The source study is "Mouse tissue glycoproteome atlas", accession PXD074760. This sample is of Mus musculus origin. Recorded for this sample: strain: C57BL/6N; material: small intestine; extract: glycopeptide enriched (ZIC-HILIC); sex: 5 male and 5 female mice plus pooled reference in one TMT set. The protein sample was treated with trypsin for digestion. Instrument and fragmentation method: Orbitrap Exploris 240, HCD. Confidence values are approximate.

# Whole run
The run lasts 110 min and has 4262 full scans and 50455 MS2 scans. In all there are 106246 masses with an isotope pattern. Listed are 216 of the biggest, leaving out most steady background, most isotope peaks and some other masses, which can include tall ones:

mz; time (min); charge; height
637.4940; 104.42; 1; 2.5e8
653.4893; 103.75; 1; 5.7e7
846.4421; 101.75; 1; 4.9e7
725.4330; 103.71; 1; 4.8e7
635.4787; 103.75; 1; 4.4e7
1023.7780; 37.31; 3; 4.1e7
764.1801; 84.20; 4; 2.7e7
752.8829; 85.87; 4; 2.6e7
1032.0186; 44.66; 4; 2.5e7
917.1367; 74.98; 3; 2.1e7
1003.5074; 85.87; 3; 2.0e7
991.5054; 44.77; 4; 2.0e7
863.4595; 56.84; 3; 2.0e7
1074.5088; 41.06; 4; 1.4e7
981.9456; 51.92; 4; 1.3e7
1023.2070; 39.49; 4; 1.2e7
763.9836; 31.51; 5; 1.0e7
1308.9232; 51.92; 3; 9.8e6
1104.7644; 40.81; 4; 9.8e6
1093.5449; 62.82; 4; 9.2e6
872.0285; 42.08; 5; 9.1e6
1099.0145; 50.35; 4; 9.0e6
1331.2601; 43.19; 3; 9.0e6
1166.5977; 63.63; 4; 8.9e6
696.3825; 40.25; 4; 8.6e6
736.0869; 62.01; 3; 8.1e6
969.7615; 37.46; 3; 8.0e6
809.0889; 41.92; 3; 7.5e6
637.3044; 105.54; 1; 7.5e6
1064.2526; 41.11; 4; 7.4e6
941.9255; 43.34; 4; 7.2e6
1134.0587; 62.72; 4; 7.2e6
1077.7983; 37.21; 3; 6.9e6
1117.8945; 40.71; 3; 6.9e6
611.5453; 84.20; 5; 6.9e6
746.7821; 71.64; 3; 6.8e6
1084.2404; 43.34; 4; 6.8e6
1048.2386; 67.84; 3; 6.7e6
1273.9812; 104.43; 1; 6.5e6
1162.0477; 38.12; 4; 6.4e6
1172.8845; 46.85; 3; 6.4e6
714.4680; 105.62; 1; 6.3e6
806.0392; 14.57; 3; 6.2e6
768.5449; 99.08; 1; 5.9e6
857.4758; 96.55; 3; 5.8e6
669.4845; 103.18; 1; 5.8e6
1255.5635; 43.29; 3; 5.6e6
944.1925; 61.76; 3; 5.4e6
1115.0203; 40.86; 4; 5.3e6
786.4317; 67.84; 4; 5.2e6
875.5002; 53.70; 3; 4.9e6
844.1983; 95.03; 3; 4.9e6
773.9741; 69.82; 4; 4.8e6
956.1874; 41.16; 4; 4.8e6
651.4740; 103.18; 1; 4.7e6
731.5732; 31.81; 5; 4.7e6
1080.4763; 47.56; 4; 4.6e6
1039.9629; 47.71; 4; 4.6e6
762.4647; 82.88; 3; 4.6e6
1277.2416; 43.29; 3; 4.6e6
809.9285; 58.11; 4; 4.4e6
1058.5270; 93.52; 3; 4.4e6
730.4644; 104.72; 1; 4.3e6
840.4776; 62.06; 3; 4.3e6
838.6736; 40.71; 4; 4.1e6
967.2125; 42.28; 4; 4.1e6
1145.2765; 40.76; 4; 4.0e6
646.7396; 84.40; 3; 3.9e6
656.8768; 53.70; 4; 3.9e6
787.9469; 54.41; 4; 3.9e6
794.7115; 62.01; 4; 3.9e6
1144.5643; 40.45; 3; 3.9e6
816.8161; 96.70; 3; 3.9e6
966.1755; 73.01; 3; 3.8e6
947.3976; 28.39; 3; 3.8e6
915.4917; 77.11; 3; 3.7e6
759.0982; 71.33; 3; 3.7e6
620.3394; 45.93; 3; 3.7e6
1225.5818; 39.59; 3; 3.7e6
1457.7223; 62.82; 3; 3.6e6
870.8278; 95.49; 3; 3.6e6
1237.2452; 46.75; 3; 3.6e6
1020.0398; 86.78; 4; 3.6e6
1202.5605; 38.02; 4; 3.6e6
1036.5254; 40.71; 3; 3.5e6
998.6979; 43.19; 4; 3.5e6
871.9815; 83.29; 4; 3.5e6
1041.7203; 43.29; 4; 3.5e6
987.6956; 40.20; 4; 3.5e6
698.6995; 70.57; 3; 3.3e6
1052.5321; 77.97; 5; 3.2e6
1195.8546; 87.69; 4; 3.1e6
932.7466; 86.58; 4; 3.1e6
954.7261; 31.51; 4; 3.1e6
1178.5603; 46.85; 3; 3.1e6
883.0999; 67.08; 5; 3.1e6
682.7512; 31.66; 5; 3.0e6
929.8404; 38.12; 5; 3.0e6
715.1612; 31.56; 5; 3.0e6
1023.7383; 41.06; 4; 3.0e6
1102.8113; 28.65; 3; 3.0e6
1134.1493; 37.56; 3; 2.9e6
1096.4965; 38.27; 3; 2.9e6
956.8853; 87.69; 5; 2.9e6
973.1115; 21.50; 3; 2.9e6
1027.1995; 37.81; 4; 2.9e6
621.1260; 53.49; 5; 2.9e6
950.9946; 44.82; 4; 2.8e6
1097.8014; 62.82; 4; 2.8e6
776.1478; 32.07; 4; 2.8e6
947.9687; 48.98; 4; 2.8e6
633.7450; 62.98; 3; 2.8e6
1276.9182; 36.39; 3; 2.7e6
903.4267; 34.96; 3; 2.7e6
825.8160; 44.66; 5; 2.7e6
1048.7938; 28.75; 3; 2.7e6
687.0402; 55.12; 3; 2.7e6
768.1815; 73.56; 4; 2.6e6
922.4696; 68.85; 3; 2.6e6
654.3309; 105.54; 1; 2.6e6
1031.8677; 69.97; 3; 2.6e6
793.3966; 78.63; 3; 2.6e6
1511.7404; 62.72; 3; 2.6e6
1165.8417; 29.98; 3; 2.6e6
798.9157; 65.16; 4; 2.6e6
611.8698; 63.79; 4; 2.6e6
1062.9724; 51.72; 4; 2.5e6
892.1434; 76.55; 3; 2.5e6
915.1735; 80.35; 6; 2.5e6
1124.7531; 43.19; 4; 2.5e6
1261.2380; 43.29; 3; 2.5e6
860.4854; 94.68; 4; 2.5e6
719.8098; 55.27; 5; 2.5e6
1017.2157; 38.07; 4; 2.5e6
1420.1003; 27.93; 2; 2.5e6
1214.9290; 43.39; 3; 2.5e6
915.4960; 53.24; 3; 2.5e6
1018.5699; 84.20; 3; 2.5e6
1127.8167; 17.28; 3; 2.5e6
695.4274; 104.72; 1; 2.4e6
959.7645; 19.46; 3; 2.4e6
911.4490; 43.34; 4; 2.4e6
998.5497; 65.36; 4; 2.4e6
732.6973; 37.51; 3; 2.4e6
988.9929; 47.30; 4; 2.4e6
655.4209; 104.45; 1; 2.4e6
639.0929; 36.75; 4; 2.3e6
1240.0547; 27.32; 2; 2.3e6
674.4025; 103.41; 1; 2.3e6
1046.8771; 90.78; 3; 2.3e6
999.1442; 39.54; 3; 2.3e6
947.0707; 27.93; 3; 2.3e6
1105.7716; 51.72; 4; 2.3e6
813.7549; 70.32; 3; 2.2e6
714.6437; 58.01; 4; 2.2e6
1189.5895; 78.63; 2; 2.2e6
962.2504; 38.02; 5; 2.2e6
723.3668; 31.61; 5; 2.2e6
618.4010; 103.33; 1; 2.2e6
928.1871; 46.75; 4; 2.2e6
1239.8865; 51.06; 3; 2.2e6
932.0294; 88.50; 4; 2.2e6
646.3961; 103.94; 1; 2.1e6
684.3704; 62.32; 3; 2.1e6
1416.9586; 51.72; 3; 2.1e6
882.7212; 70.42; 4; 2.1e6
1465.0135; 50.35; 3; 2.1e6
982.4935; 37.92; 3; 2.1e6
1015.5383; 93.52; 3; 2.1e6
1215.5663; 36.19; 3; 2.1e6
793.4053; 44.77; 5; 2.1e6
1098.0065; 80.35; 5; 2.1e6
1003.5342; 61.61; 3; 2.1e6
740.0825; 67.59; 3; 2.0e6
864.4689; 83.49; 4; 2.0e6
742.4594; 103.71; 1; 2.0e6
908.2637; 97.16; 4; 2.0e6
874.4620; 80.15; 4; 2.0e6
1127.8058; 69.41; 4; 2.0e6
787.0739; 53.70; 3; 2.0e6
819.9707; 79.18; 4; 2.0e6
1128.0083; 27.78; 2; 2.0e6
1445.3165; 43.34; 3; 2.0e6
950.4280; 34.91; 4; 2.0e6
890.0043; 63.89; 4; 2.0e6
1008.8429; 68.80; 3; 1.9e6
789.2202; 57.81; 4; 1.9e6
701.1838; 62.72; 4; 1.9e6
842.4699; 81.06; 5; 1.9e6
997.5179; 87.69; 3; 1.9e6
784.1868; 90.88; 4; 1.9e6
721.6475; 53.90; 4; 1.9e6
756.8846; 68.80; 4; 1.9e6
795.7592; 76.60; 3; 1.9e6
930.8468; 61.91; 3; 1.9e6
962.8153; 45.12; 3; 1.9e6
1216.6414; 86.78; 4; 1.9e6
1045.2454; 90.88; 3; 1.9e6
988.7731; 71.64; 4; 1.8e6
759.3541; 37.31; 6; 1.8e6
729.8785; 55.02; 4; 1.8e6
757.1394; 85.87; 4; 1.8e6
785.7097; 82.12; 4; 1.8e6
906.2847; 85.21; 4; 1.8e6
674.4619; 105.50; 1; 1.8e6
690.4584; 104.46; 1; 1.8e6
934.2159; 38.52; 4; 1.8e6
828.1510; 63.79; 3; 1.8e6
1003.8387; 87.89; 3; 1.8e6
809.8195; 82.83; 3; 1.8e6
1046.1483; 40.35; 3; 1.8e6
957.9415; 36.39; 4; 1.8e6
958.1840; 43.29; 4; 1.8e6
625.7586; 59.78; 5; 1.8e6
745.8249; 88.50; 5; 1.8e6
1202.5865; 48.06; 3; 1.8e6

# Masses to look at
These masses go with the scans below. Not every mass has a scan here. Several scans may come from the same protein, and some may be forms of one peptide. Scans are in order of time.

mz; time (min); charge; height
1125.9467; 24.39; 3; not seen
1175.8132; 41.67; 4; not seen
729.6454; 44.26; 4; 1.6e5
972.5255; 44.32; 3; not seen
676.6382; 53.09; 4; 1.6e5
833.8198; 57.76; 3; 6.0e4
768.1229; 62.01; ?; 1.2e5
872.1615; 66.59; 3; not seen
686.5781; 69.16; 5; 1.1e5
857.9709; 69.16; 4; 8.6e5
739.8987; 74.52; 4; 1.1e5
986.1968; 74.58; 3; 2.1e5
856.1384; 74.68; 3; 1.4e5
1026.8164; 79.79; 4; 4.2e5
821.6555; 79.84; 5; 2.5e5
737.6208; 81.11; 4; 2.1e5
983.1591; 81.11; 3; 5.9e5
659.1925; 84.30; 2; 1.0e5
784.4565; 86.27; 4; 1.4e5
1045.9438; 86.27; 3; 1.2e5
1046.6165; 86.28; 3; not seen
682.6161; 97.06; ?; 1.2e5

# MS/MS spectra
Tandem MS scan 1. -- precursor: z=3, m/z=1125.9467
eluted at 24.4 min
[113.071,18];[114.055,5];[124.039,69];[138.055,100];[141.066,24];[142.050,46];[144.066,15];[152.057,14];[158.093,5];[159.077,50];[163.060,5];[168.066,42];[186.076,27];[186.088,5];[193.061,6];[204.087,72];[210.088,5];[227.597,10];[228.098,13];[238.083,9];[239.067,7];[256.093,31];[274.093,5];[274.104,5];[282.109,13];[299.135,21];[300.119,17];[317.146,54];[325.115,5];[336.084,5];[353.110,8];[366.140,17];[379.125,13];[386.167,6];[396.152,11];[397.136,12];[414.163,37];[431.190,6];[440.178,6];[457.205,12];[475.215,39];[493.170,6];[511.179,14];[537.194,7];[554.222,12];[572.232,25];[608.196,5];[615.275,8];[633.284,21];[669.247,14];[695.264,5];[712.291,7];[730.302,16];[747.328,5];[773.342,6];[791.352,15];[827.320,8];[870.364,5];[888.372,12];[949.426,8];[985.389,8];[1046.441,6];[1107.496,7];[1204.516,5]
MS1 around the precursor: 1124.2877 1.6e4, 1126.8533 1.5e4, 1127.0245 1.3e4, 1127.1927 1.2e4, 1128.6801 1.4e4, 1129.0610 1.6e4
Best candidate: [+229.1629]-NC[+57.0215]EAC[+57.0215]SLNSHGRC[+57.0215]ALAYK[+229.1629]VK[+229.1629]PPR
Estimated confidence: 55%
Ions assigned:
158.093  y1-NH3
615.275  b3-H2O
633.284  b3
888.372  b13++
1046.441  b7-H2O

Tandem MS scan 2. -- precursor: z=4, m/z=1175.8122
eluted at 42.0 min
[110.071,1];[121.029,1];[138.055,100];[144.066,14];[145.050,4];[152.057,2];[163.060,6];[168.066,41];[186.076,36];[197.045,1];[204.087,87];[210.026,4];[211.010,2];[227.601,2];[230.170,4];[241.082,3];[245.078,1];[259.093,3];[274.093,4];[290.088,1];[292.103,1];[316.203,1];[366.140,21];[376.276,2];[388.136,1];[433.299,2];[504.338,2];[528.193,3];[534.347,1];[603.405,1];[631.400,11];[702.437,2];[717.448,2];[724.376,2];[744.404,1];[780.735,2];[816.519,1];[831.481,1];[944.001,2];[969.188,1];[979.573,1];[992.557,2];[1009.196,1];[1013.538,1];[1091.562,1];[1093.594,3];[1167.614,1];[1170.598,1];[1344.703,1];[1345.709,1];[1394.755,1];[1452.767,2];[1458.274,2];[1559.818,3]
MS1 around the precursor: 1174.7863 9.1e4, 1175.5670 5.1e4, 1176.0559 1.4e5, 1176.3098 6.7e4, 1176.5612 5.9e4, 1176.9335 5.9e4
Best candidate: [+229.1629]-VVVGEHNLSQNDGTEQYVNVQK[+229.1629] carrying about 1785 Da of N-glycan of unsettled composition
Estimated confidence: 90%
Ions assigned:
110.071  imm. H
138.055  HexNAc fragment
144.066  HexNAc fragment
168.066  HexNAc-2H2O
186.076  HexNAc-H2O
204.087  HexNAc
230.170  cleaved tag
366.140  HexHexNAc
376.276  y1
504.338  y2
528.193  Hex2HexNAc
603.405  y3
717.448  y4
816.519  y5
979.573  y6
1394.755  y10
1458.274  Y0++
1559.818  Y1++

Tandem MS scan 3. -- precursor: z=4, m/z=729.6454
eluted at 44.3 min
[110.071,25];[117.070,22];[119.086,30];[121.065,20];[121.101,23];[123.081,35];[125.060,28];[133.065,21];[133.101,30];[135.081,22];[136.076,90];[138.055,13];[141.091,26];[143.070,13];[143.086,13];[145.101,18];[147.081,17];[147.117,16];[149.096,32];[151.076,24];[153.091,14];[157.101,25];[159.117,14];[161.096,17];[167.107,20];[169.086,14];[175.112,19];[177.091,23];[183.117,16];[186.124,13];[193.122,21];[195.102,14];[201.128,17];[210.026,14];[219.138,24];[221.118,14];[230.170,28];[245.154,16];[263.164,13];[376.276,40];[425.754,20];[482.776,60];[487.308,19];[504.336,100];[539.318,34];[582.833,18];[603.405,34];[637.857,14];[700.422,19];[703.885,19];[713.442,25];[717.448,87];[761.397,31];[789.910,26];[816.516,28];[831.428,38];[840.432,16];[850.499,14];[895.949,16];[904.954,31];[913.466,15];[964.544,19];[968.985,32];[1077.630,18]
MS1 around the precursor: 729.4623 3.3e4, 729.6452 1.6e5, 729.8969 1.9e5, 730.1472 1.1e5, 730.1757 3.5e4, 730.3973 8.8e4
Best candidate: [+229.1629]-VVVGEHNLSQNDGTEQYVNVQK[+229.1629]
Estimated confidence: 99%
Ions assigned:
110.071  imm. H
136.076  imm. Y
230.170  cleaved tag
376.276  y1
425.754  b6++
482.776  b7++
487.308  y2-NH3
504.336  y2
539.318  b8++
582.833  b9++
603.405  y3
637.857  b10-H2O++
700.422  y4-NH3
703.885  b11++
713.442  b5
717.448  y4
761.397  b12++
789.910  b13++
816.516  y5
831.428  b14-H2O++
840.432  b14++
850.499  b6
895.949  b15-H2O++
904.954  b15++
964.544  b7
968.985  b16++
1077.630  b8

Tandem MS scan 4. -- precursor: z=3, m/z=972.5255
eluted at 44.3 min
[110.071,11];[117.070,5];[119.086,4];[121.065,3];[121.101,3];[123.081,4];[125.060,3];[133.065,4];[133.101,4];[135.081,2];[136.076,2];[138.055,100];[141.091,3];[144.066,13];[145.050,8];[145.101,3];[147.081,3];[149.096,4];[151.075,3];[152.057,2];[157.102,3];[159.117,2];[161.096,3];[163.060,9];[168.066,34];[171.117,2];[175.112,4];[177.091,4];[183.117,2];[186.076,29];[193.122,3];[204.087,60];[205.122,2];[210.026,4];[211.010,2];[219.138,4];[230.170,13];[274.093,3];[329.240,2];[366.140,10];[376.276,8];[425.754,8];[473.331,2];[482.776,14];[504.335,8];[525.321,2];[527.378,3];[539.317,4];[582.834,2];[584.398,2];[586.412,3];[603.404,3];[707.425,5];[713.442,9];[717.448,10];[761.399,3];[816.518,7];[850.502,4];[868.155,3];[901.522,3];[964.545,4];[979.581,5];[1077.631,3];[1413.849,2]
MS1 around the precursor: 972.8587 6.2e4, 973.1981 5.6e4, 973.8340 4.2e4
Same neutral mass as scan 3, in a different charge state and at about the same time. Shared peaks include scan 3's b8++, b9++, b12++, y1, y2, y3, y4 and y5.
Best candidate: [+229.1629]-VVVGEHNLSQNDGTEQYVNVQK[+229.1629]
Estimated confidence: 99%
Ions assigned:
110.071  imm. H
136.076  imm. Y
230.170  cleaved tag
329.240  b1
376.276  y1
425.754  b6++
482.776  b7++
504.335  y2
527.378  b3
539.317  b8++
582.834  b9++
584.398  b4
603.404  y3
713.442  b5
717.448  y4
761.399  b12++
816.518  y5
850.502  b6
964.545  b7
979.581  y6
1077.631  b8

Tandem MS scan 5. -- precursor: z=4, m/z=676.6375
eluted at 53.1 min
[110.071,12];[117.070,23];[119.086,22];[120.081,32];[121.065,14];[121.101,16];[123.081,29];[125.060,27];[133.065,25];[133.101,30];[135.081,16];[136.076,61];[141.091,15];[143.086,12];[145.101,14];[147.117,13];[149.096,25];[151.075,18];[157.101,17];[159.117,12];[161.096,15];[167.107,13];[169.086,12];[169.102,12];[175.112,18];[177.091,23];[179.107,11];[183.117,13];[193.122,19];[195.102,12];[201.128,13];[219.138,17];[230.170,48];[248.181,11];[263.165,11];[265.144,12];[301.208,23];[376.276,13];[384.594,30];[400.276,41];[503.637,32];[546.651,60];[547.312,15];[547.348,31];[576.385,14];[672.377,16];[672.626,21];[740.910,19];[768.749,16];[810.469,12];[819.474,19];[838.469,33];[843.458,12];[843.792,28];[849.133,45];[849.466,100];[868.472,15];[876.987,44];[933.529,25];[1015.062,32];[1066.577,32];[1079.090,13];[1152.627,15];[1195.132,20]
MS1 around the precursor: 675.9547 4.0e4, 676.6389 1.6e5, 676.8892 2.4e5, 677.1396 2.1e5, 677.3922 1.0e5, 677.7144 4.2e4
Best candidate: [+229.1629]-AVFQYIDENQDRYVK[+229.1629]K[+229.1629]
Estimated confidence: 99%
Ions assigned:
120.081  imm. F
136.076  imm. Y
230.170  cleaved tag
301.208  b1
376.276  y1
384.594  y5+++
400.276  b2
503.637  y8+++
546.651  y9+++
547.348  b3
576.385  y5++
672.377  p-NH3++++
672.626  p-NH3++++ M+1
768.749  y14+++
810.469  y9-H2O++
819.474  y9++
838.469  b5
868.472  y10-NH3++
876.987  y10++
933.529  y11++
1015.062  y12++
1066.577  b7
1079.090  y13++
1152.627  y14++

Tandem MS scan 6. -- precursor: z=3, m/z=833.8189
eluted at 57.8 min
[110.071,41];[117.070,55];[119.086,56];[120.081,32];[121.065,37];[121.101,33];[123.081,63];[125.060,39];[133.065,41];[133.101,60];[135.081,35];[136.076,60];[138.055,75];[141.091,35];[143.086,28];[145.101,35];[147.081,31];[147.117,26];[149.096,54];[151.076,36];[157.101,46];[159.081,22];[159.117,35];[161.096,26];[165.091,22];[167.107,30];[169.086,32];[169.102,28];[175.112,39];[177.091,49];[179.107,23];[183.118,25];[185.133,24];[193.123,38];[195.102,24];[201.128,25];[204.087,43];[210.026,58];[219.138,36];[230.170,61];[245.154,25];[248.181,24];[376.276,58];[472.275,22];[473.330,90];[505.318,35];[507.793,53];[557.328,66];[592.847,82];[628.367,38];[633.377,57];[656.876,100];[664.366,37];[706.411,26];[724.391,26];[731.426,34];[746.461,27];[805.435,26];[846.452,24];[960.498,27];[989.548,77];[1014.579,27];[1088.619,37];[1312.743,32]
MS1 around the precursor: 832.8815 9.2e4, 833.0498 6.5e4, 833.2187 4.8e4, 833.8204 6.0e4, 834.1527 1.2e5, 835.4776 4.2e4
Best candidate: [+229.1629]-RLSVEEAVAAGVVGGEIQEK[+229.1629]
Estimated confidence: 99%
Ions assigned:
230.170  cleaved tag
376.276  y1
472.275  b6++
505.318  y2
507.793  b7++
557.328  b8++
592.847  b9++
628.367  b10++
633.377  y3
656.876  b11++
706.411  b12++
746.461  y4
989.548  y7
1014.579  b7
1088.619  y8
1312.743  b11

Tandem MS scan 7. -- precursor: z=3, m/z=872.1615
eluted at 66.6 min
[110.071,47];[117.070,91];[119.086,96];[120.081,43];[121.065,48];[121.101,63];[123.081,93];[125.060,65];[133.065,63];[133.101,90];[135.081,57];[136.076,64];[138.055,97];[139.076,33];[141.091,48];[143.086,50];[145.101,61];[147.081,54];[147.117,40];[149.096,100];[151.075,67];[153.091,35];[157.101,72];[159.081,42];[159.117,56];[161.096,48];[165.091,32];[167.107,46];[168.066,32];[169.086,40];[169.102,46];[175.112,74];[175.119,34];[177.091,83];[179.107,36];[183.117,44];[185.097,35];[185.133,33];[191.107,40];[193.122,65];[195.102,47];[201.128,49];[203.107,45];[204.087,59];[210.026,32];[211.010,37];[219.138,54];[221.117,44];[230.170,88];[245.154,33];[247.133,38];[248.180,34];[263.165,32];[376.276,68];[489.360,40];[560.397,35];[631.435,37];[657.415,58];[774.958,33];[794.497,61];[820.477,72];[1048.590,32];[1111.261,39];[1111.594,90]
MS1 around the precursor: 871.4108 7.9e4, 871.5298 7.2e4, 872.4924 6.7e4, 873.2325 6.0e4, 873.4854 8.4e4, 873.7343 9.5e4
Best candidate: [+229.1629]-SIAGVYVEASGQTQSIYAAIK[+229.1629]
Estimated confidence: 90%
Ions assigned:
136.076  imm. Y
230.170  cleaved tag
376.276  y1
489.360  y2
560.397  y3
631.435  y4
657.415  b5
794.497  y5
820.477  b6
1048.590  b8

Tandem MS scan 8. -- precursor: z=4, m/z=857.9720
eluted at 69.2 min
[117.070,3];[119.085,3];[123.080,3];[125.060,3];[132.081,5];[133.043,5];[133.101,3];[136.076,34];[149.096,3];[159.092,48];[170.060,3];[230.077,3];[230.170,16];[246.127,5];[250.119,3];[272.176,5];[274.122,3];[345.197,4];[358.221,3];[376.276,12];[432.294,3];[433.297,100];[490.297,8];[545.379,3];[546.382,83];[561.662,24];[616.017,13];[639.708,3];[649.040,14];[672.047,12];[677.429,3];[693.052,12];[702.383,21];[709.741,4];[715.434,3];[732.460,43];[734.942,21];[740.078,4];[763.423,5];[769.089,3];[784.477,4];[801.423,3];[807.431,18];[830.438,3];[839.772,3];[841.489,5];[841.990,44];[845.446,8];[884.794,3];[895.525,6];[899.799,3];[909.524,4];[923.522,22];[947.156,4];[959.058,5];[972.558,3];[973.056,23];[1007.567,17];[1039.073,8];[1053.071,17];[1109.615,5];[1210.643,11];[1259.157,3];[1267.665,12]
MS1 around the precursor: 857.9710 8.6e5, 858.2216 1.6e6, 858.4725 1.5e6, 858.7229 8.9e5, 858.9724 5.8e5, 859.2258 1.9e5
Best candidate: [+229.1629]-DK[+229.1629]FFK[+229.1629]DVDYVC[+57.0215]ISDNYWLGK[+229.1629]
Estimated confidence: 99%
Ions assigned:
133.043  imm. C(cam)
136.076  imm. Y
159.092  imm. W
230.077  int DN
230.170  cleaved tag
246.127  int C[+57.0215]I-CO
274.122  int C[+57.0215]I
345.197  b1
358.221  y4-NH3++
376.276  y1
433.297  y2
490.297  b6+++
546.382  y3
561.662  b8+++
616.017  b9+++
649.040  b10+++
677.429  b5++
702.383  b11+++
715.434  y4-NH3
732.460  y4
734.942  b6++
740.078  b12+++
769.089  b13+++
784.477  b7++
807.431  b14+++
841.990  b8++
845.446  b15+++
895.525  y5
899.799  b16+++
923.522  b9++
973.056  b10++
1053.071  b11++
1109.615  b12++
1210.643  b14++
1259.157  b15-NH3++
1267.665  b15++

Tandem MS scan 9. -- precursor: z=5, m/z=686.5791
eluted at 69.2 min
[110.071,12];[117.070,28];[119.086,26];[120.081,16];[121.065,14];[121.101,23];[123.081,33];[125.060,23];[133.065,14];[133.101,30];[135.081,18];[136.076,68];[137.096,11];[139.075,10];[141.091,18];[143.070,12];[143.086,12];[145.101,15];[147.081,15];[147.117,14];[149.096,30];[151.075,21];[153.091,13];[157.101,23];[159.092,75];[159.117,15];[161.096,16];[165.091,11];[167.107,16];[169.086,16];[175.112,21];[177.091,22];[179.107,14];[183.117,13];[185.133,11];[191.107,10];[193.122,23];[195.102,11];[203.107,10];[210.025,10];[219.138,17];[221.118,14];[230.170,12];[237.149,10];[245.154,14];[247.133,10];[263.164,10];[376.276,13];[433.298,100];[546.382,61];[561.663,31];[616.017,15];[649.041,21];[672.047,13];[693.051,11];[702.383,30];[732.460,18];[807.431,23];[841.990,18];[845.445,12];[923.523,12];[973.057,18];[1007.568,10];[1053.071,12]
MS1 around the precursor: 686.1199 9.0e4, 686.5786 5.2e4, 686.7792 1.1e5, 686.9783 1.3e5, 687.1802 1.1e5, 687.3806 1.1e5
Same neutral mass as scan 8, at another charge and at about the same time. The peaks in common include that scan's b11++, b11+++, b14+++, b15+++, y1, y2, y3 and y4.
Best candidate: [+229.1629]-DK[+229.1629]FFK[+229.1629]DVDYVC[+57.0215]ISDNYWLGK[+229.1629]
Estimated confidence: 99%
Ions assigned:
120.081  imm. F
136.076  imm. Y
159.092  imm. W
230.170  cleaved tag
376.276  y1
433.298  y2
546.382  y3
561.663  b8+++
616.017  b9+++
649.041  b10+++
702.383  b11+++
732.460  y4
807.431  b14+++
841.990  b8++
845.445  b15+++
923.523  b9++
973.057  b10++
1053.071  b11++

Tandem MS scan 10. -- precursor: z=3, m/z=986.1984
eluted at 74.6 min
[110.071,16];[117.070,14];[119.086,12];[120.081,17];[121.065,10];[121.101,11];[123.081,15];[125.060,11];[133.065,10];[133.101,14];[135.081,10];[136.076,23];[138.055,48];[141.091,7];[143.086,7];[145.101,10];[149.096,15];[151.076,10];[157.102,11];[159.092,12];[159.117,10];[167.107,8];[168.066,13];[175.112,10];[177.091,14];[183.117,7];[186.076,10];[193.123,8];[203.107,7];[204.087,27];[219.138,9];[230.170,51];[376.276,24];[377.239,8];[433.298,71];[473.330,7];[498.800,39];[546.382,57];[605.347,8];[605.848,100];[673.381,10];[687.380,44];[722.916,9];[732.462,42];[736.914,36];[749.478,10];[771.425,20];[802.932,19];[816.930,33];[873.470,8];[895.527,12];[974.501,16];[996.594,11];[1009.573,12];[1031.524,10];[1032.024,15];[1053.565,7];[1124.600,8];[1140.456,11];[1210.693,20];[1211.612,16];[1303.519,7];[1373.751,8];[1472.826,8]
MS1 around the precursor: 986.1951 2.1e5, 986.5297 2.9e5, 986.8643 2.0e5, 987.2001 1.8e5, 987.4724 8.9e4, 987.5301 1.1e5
Relative to scan 8, this peptide measures about 472.29 Da lighter. The peaks in common include scan 8's y1, y2, y3, y4 and y5. Shifted by that mass, divided by the ion's charge: scan 8's b6++ to 498.800 (b4++ here), b8++ to 605.848 (b6++ here), b9++ to 687.380 (b7++ here), b10++ to 736.914 (b8++ here), b11++ to 816.930 (b9++ here).
Best candidate: [+229.1629]-FFK[+229.1629]DVDYVC[+57.0215]ISDNYWLGK[+229.1629]
Estimated confidence: 99%
Ions assigned:
120.081  imm. F
136.076  imm. Y
159.092  imm. W
230.170  cleaved tag
376.276  y1
377.239  b1
433.298  y2
498.800  b4++
546.382  y3
605.848  b6++
687.380  b7++
732.462  y4
736.914  b8++
816.930  b9++
873.470  b10++
895.527  y5
974.501  b12++
996.594  b4
1009.573  y6
1031.524  b13++
1032.024  b13++ M+1
1124.600  y7
1210.693  b6
1373.751  b7
1472.826  b8

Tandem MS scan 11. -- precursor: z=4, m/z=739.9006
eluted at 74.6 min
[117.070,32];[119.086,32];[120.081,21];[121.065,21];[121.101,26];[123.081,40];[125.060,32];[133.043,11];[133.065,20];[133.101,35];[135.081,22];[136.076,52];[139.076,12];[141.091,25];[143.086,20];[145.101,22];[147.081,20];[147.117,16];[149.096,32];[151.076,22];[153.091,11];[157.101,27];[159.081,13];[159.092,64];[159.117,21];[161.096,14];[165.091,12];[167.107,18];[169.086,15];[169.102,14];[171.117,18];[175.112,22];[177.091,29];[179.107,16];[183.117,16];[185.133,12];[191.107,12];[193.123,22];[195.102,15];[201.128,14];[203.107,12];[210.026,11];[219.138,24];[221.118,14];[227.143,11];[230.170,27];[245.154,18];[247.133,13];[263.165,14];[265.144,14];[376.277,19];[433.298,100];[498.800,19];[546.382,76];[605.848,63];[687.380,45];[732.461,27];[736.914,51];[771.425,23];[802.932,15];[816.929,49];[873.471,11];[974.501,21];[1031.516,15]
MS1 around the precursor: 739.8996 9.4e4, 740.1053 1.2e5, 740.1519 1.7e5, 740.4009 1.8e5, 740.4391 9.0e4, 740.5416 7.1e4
The same neutral mass as scan 10, at another charge and at about the same time. Shared peaks include that scan's b9++, b10++, b12++, b13++, y1, y2, y3 and y4.
Best candidate: [+229.1629]-FFK[+229.1629]DVDYVC[+57.0215]ISDNYWLGK[+229.1629]
Estimated confidence: 99%
Ions assigned:
120.081  imm. F
133.043  imm. C(cam)
136.076  imm. Y
159.092  imm. W
230.170  cleaved tag
376.277  y1
433.298  y2
498.800  b4++
546.382  y3
605.848  b6++
687.380  b7++
732.461  y4
736.914  b8++
816.929  b9++
873.471  b10++
974.501  b12++
1031.516  b13++

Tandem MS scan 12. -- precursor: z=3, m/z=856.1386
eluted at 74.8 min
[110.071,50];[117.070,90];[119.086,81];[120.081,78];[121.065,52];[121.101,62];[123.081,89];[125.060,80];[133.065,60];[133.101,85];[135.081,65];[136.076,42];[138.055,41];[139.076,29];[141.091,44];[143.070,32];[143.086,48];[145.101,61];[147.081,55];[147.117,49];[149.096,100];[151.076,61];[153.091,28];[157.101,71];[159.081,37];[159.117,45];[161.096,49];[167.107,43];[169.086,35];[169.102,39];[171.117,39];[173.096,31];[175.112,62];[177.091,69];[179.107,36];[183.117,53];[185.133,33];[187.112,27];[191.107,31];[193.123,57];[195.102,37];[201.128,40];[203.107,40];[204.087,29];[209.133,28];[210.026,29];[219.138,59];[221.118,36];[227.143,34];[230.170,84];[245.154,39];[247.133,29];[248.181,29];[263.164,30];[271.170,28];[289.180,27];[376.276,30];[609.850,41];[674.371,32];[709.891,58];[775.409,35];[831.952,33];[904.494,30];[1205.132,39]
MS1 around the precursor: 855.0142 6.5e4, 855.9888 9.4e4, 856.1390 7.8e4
Best candidate: [+229.1629]-AMK[+229.1629]GVGTDEAMLIEILC[+57.0215]TR
Estimated confidence: 90%
Ions assigned:
230.170  cleaved tag
609.850  b8++
674.371  b9++
709.891  b10++
775.409  b11++
831.952  b12++
904.494  y7

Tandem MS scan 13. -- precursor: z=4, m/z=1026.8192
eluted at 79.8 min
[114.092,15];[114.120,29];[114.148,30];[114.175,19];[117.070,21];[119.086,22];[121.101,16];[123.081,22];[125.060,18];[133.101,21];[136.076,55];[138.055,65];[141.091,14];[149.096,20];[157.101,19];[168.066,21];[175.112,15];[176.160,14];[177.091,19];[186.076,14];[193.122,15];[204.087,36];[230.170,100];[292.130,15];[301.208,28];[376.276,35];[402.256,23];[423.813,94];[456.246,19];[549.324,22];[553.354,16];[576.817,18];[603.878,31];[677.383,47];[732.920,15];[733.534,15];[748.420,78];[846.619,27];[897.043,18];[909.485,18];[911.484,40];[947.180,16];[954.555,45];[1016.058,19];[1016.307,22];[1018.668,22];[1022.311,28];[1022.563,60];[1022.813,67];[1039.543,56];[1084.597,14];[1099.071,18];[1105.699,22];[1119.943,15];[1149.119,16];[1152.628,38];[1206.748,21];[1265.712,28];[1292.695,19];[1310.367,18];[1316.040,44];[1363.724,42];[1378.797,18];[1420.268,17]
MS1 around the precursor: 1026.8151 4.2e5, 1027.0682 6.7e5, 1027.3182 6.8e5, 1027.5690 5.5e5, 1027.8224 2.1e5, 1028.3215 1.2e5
Best candidate: [+229.1629]-ATFQAYQILIGK[+229.1629]DMEETIEEETSGDLK[+229.1629]K[+229.1629]
Estimated confidence: 99%
Ions assigned:
136.076  imm. Y
230.170  cleaved tag
292.130  int YQ
301.208  b1
376.276  y1
402.256  b2
423.813  y3++
549.324  b3
553.354  y6++
603.878  y7++
677.383  b4
732.920  y9++
733.534  y2
748.420  b5
846.619  y3
897.043  b12++
909.485  y18+++
911.484  b6
947.180  y19+++
954.555  b13++
1018.668  y5
1022.311  p-H2O++++
1022.563  y21+++
1039.543  b7
1084.597  b15++
1099.071  y15++
1105.699  y6
1149.119  b16++
1152.628  b8
1206.748  y7
1265.712  b9
1363.724  y18++
1378.797  b10
1420.268  y19++

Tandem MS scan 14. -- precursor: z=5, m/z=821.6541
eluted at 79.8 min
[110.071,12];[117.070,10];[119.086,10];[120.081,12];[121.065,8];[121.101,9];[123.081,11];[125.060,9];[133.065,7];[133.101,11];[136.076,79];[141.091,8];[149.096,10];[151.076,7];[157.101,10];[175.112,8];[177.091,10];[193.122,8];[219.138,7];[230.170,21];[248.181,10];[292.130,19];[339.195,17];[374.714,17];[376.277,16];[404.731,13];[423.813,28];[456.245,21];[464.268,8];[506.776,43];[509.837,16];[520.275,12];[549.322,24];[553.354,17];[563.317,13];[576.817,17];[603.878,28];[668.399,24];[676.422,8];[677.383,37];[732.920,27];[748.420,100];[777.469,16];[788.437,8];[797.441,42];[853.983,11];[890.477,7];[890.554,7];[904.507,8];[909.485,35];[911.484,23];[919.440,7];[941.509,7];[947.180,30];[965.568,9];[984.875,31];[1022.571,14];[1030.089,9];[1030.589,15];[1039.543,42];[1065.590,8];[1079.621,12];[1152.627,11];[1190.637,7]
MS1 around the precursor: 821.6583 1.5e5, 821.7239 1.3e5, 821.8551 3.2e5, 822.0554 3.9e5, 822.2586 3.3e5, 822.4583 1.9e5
The same neutral mass as scan 13, in a different charge state and at about the same time. Recurring here: that scan's y1, y3++, y6++, y7++, y9++, y18+++, y19+++ and y21+++.
Best candidate: [+229.1629]-ATFQAYQILIGK[+229.1629]DMEETIEEETSGDLK[+229.1629]K[+229.1629]
Estimated confidence: 99%
Ions assigned:
120.081  imm. F
136.076  imm. Y
230.170  cleaved tag
292.130  int YQ
376.277  y1
423.813  y3++
509.837  y5++
549.322  b3
553.354  y6++
603.878  y7++
668.399  y8++
677.383  b4
732.920  y9++
748.420  b5
788.437  y10-H2O++
797.441  y10++
853.983  y11++
890.477  y17+++
904.507  y12++
909.485  y18+++
911.484  b6
947.180  y19+++
984.875  y20+++
1022.571  y21+++
1039.543  b7
1152.627  b8
1190.637  b17-H2O++

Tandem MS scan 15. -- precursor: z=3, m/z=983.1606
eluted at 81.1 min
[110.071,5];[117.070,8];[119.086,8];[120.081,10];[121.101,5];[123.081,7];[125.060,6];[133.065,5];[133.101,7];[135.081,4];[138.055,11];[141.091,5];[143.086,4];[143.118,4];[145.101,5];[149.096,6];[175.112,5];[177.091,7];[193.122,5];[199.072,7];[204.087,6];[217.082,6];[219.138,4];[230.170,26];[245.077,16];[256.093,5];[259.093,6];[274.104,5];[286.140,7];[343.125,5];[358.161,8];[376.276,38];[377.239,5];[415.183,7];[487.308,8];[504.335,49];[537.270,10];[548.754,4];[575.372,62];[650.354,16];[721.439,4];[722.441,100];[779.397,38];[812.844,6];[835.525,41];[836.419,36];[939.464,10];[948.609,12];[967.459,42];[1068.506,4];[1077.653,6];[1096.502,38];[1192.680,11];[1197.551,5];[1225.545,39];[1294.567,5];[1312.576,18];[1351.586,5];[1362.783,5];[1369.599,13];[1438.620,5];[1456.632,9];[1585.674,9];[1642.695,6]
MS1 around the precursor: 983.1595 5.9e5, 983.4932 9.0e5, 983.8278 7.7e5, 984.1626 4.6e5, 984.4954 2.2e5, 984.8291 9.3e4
Best candidate: [+229.1629]-FC[+57.0215]LEGMEESGSEGLDELIFAQK[+229.1629]
Estimated confidence: 99%
Ions assigned:
120.081  imm. F
199.072  int ES-H2O
217.082  int ES
230.170  cleaved tag
245.077  int DE
256.093  int ESG-H2O
259.093  int EE
274.104  int ESG
286.140  int GLD
358.161  int LDE
376.276  y1
377.239  b1
415.183  int EGLD
487.308  y2-NH3
504.335  y2
537.270  b2
575.372  y3
650.354  b3
722.441  y4
779.397  b4
835.525  y5
836.419  b5
939.464  a6
948.609  y6
967.459  b6
1068.506  a7
1077.653  y7
1096.502  b7
1192.680  y8
1197.551  a8
1225.545  b8
1294.567  b9-H2O
1312.576  b9
1351.586  b10-H2O
1362.783  y10
1369.599  b10
1438.620  b11-H2O
1456.632  b11
1585.674  b12
1642.695  b13

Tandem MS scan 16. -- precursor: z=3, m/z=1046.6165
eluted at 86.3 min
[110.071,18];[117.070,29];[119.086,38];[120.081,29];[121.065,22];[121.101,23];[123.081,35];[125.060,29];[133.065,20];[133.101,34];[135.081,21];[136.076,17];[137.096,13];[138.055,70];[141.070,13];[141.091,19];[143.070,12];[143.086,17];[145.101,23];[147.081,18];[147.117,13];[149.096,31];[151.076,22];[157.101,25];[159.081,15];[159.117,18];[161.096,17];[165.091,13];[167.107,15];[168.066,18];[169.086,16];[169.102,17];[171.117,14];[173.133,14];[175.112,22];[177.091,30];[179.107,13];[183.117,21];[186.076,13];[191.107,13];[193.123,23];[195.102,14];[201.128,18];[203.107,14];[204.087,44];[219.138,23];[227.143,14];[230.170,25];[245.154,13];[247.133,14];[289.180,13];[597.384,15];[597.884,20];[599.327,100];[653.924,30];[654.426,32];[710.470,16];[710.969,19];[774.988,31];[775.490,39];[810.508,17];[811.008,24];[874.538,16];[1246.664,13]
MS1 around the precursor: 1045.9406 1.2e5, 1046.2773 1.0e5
Best candidate: [+229.1629]-GVLRPGTALVLLEAQAATGFIIDPVNNR with an M+3 precursor
Estimated confidence: 65%
Ions assigned:
120.081  imm. F
230.170  cleaved tag
597.384  b10++
597.884  b10++ M+1
599.327  y5
653.924  b11++
654.426  b11++ M+1
710.470  b12++
710.969  b12++ M+1
774.988  b13++
775.490  b13++ M+1
810.508  b14++
811.008  b14++ M+1
874.538  b15++

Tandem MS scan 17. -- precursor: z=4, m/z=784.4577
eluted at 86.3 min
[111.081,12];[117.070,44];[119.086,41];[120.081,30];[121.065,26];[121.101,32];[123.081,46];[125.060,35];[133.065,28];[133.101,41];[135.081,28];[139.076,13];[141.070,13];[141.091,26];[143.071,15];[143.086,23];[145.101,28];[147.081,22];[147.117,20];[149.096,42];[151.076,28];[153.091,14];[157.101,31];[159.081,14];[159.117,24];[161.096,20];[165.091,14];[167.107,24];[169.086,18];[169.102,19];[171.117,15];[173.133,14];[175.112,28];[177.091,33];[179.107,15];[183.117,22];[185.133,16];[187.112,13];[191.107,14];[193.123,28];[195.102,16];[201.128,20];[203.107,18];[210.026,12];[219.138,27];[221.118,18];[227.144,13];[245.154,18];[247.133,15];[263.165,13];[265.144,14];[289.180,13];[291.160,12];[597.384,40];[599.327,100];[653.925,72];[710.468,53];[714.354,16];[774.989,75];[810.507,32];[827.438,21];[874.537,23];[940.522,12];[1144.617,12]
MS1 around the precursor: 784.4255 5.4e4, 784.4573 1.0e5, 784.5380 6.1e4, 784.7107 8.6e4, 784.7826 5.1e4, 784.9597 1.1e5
Best candidate: [+229.1629]-GVLRPGTALVLLEAQAATGFIIDPVNNR
Estimated confidence: 90%
Ions assigned:
120.081  imm. F
597.384  b10++
599.327  y5
653.925  b11++
710.468  b12++
714.354  y6
774.989  b13++
810.507  b14++
827.438  y7
874.537  b15++
940.522  y8
1144.617  y10

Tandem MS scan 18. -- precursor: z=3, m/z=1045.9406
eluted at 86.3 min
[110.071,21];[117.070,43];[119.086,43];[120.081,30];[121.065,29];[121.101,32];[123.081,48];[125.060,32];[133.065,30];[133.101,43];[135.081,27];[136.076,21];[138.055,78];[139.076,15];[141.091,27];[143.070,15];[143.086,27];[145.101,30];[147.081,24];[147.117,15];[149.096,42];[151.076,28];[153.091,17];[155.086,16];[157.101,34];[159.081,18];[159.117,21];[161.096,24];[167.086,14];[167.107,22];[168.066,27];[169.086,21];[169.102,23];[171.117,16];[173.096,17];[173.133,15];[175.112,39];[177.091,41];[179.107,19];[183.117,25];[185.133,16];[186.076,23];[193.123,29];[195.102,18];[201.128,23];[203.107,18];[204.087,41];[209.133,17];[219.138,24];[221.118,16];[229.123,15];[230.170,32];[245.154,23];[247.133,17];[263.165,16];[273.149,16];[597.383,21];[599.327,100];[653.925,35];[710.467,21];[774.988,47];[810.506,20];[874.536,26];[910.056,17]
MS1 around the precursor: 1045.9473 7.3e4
Best candidate: [+229.1629]-GVLRPGTALVLLEAQAATGFIIDPVNNR with an M+1 precursor
Estimated confidence: 70%
Ions assigned:
120.081  imm. F
230.170  cleaved tag
597.383  b10++
599.327  y5
653.925  b11++
710.467  b12++
774.988  b13++
810.506  b14++
874.536  b15++
910.056  b16++

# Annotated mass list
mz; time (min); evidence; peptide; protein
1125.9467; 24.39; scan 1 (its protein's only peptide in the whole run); [+229.1629]-NC[+57.0215]EAC[+57.0215]SLNSHGRC[+57.0215]ALAYK[+229.1629]VK[+229.1629]PPR (uncertain); Rtp4, if the peptide is right (rests on one peptide)
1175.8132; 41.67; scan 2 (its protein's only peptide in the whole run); [+229.1629]-VVVGEHNLSQNDGTEQYVNVQK[+229.1629] carrying about 1785 Da of N-glycan of unsettled composition; Cela1 (rests on one peptide)
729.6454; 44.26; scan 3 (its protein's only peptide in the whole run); [+229.1629]-VVVGEHNLSQNDGTEQYVNVQK[+229.1629]; Cela1 (rests on one peptide)
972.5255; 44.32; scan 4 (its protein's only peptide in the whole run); [+229.1629]-VVVGEHNLSQNDGTEQYVNVQK[+229.1629]; Cela1 (rests on one peptide)
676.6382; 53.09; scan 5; [+229.1629]-AVFQYIDENQDRYVK[+229.1629]K[+229.1629]; Cndp2
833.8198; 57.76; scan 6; [+229.1629]-RLSVEEAVAAGVVGGEIQEK[+229.1629]; Eppk1
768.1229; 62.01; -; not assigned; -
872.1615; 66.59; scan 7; [+229.1629]-SIAGVYVEASGQTQSIYAAIK[+229.1629]; Eppk1
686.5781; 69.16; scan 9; [+229.1629]-DK[+229.1629]FFK[+229.1629]DVDYVC[+57.0215]ISDNYWLGK[+229.1629]; Cndp2
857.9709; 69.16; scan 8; [+229.1629]-DK[+229.1629]FFK[+229.1629]DVDYVC[+57.0215]ISDNYWLGK[+229.1629]; Cndp2
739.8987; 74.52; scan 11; [+229.1629]-FFK[+229.1629]DVDYVC[+57.0215]ISDNYWLGK[+229.1629]; Cndp2
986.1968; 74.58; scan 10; [+229.1629]-FFK[+229.1629]DVDYVC[+57.0215]ISDNYWLGK[+229.1629]; Cndp2
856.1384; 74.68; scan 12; [+229.1629]-AMK[+229.1629]GVGTDEAMLIEILC[+57.0215]TR; Anxa13
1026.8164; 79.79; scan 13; [+229.1629]-ATFQAYQILIGK[+229.1629]DMEETIEEETSGDLK[+229.1629]K[+229.1629]; Anxa13
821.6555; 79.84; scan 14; [+229.1629]-ATFQAYQILIGK[+229.1629]DMEETIEEETSGDLK[+229.1629]K[+229.1629]; Anxa13
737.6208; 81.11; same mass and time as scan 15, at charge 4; [+229.1629]-FC[+57.0215]LEGMEESGSEGLDELIFAQK[+229.1629]; Cndp2
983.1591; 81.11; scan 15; [+229.1629]-FC[+57.0215]LEGMEESGSEGLDELIFAQK[+229.1629]; Cndp2
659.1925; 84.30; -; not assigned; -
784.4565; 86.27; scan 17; [+229.1629]-GVLRPGTALVLLEAQAATGFIIDPVNNR; Eppk1
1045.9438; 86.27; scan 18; [+229.1629]-GVLRPGTALVLLEAQAATGFIIDPVNNR with an M+1 precursor (uncertain); Eppk1, if the peptide is right
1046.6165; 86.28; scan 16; [+229.1629]-GVLRPGTALVLLEAQAATGFIIDPVNNR with an M+3 precursor (uncertain); Eppk1, if the peptide is right
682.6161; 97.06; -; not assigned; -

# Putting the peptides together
- Scans 5, 8, 9, 10, 11 and 15: 4 peptides of Cytosolic non-specific dipeptidase (Cndp2, Q9D1A2). These scans cover residues 6-21 and 160-201 of its 475 residues.
- Scans 6, 7 and 17: 3 peptides of Epiplakin (Eppk1, Q8R0W0). These scans cover residues 49-69 and 2260-2307 of its 6548 residues. Scans 16 and 18 may belong here too.
- Scans 12, 13 and 14: 2 peptides of Annexin A13 (Anxa13, Q99JG3). These scans cover residues 99-117 and 208-235 of its 317 residues.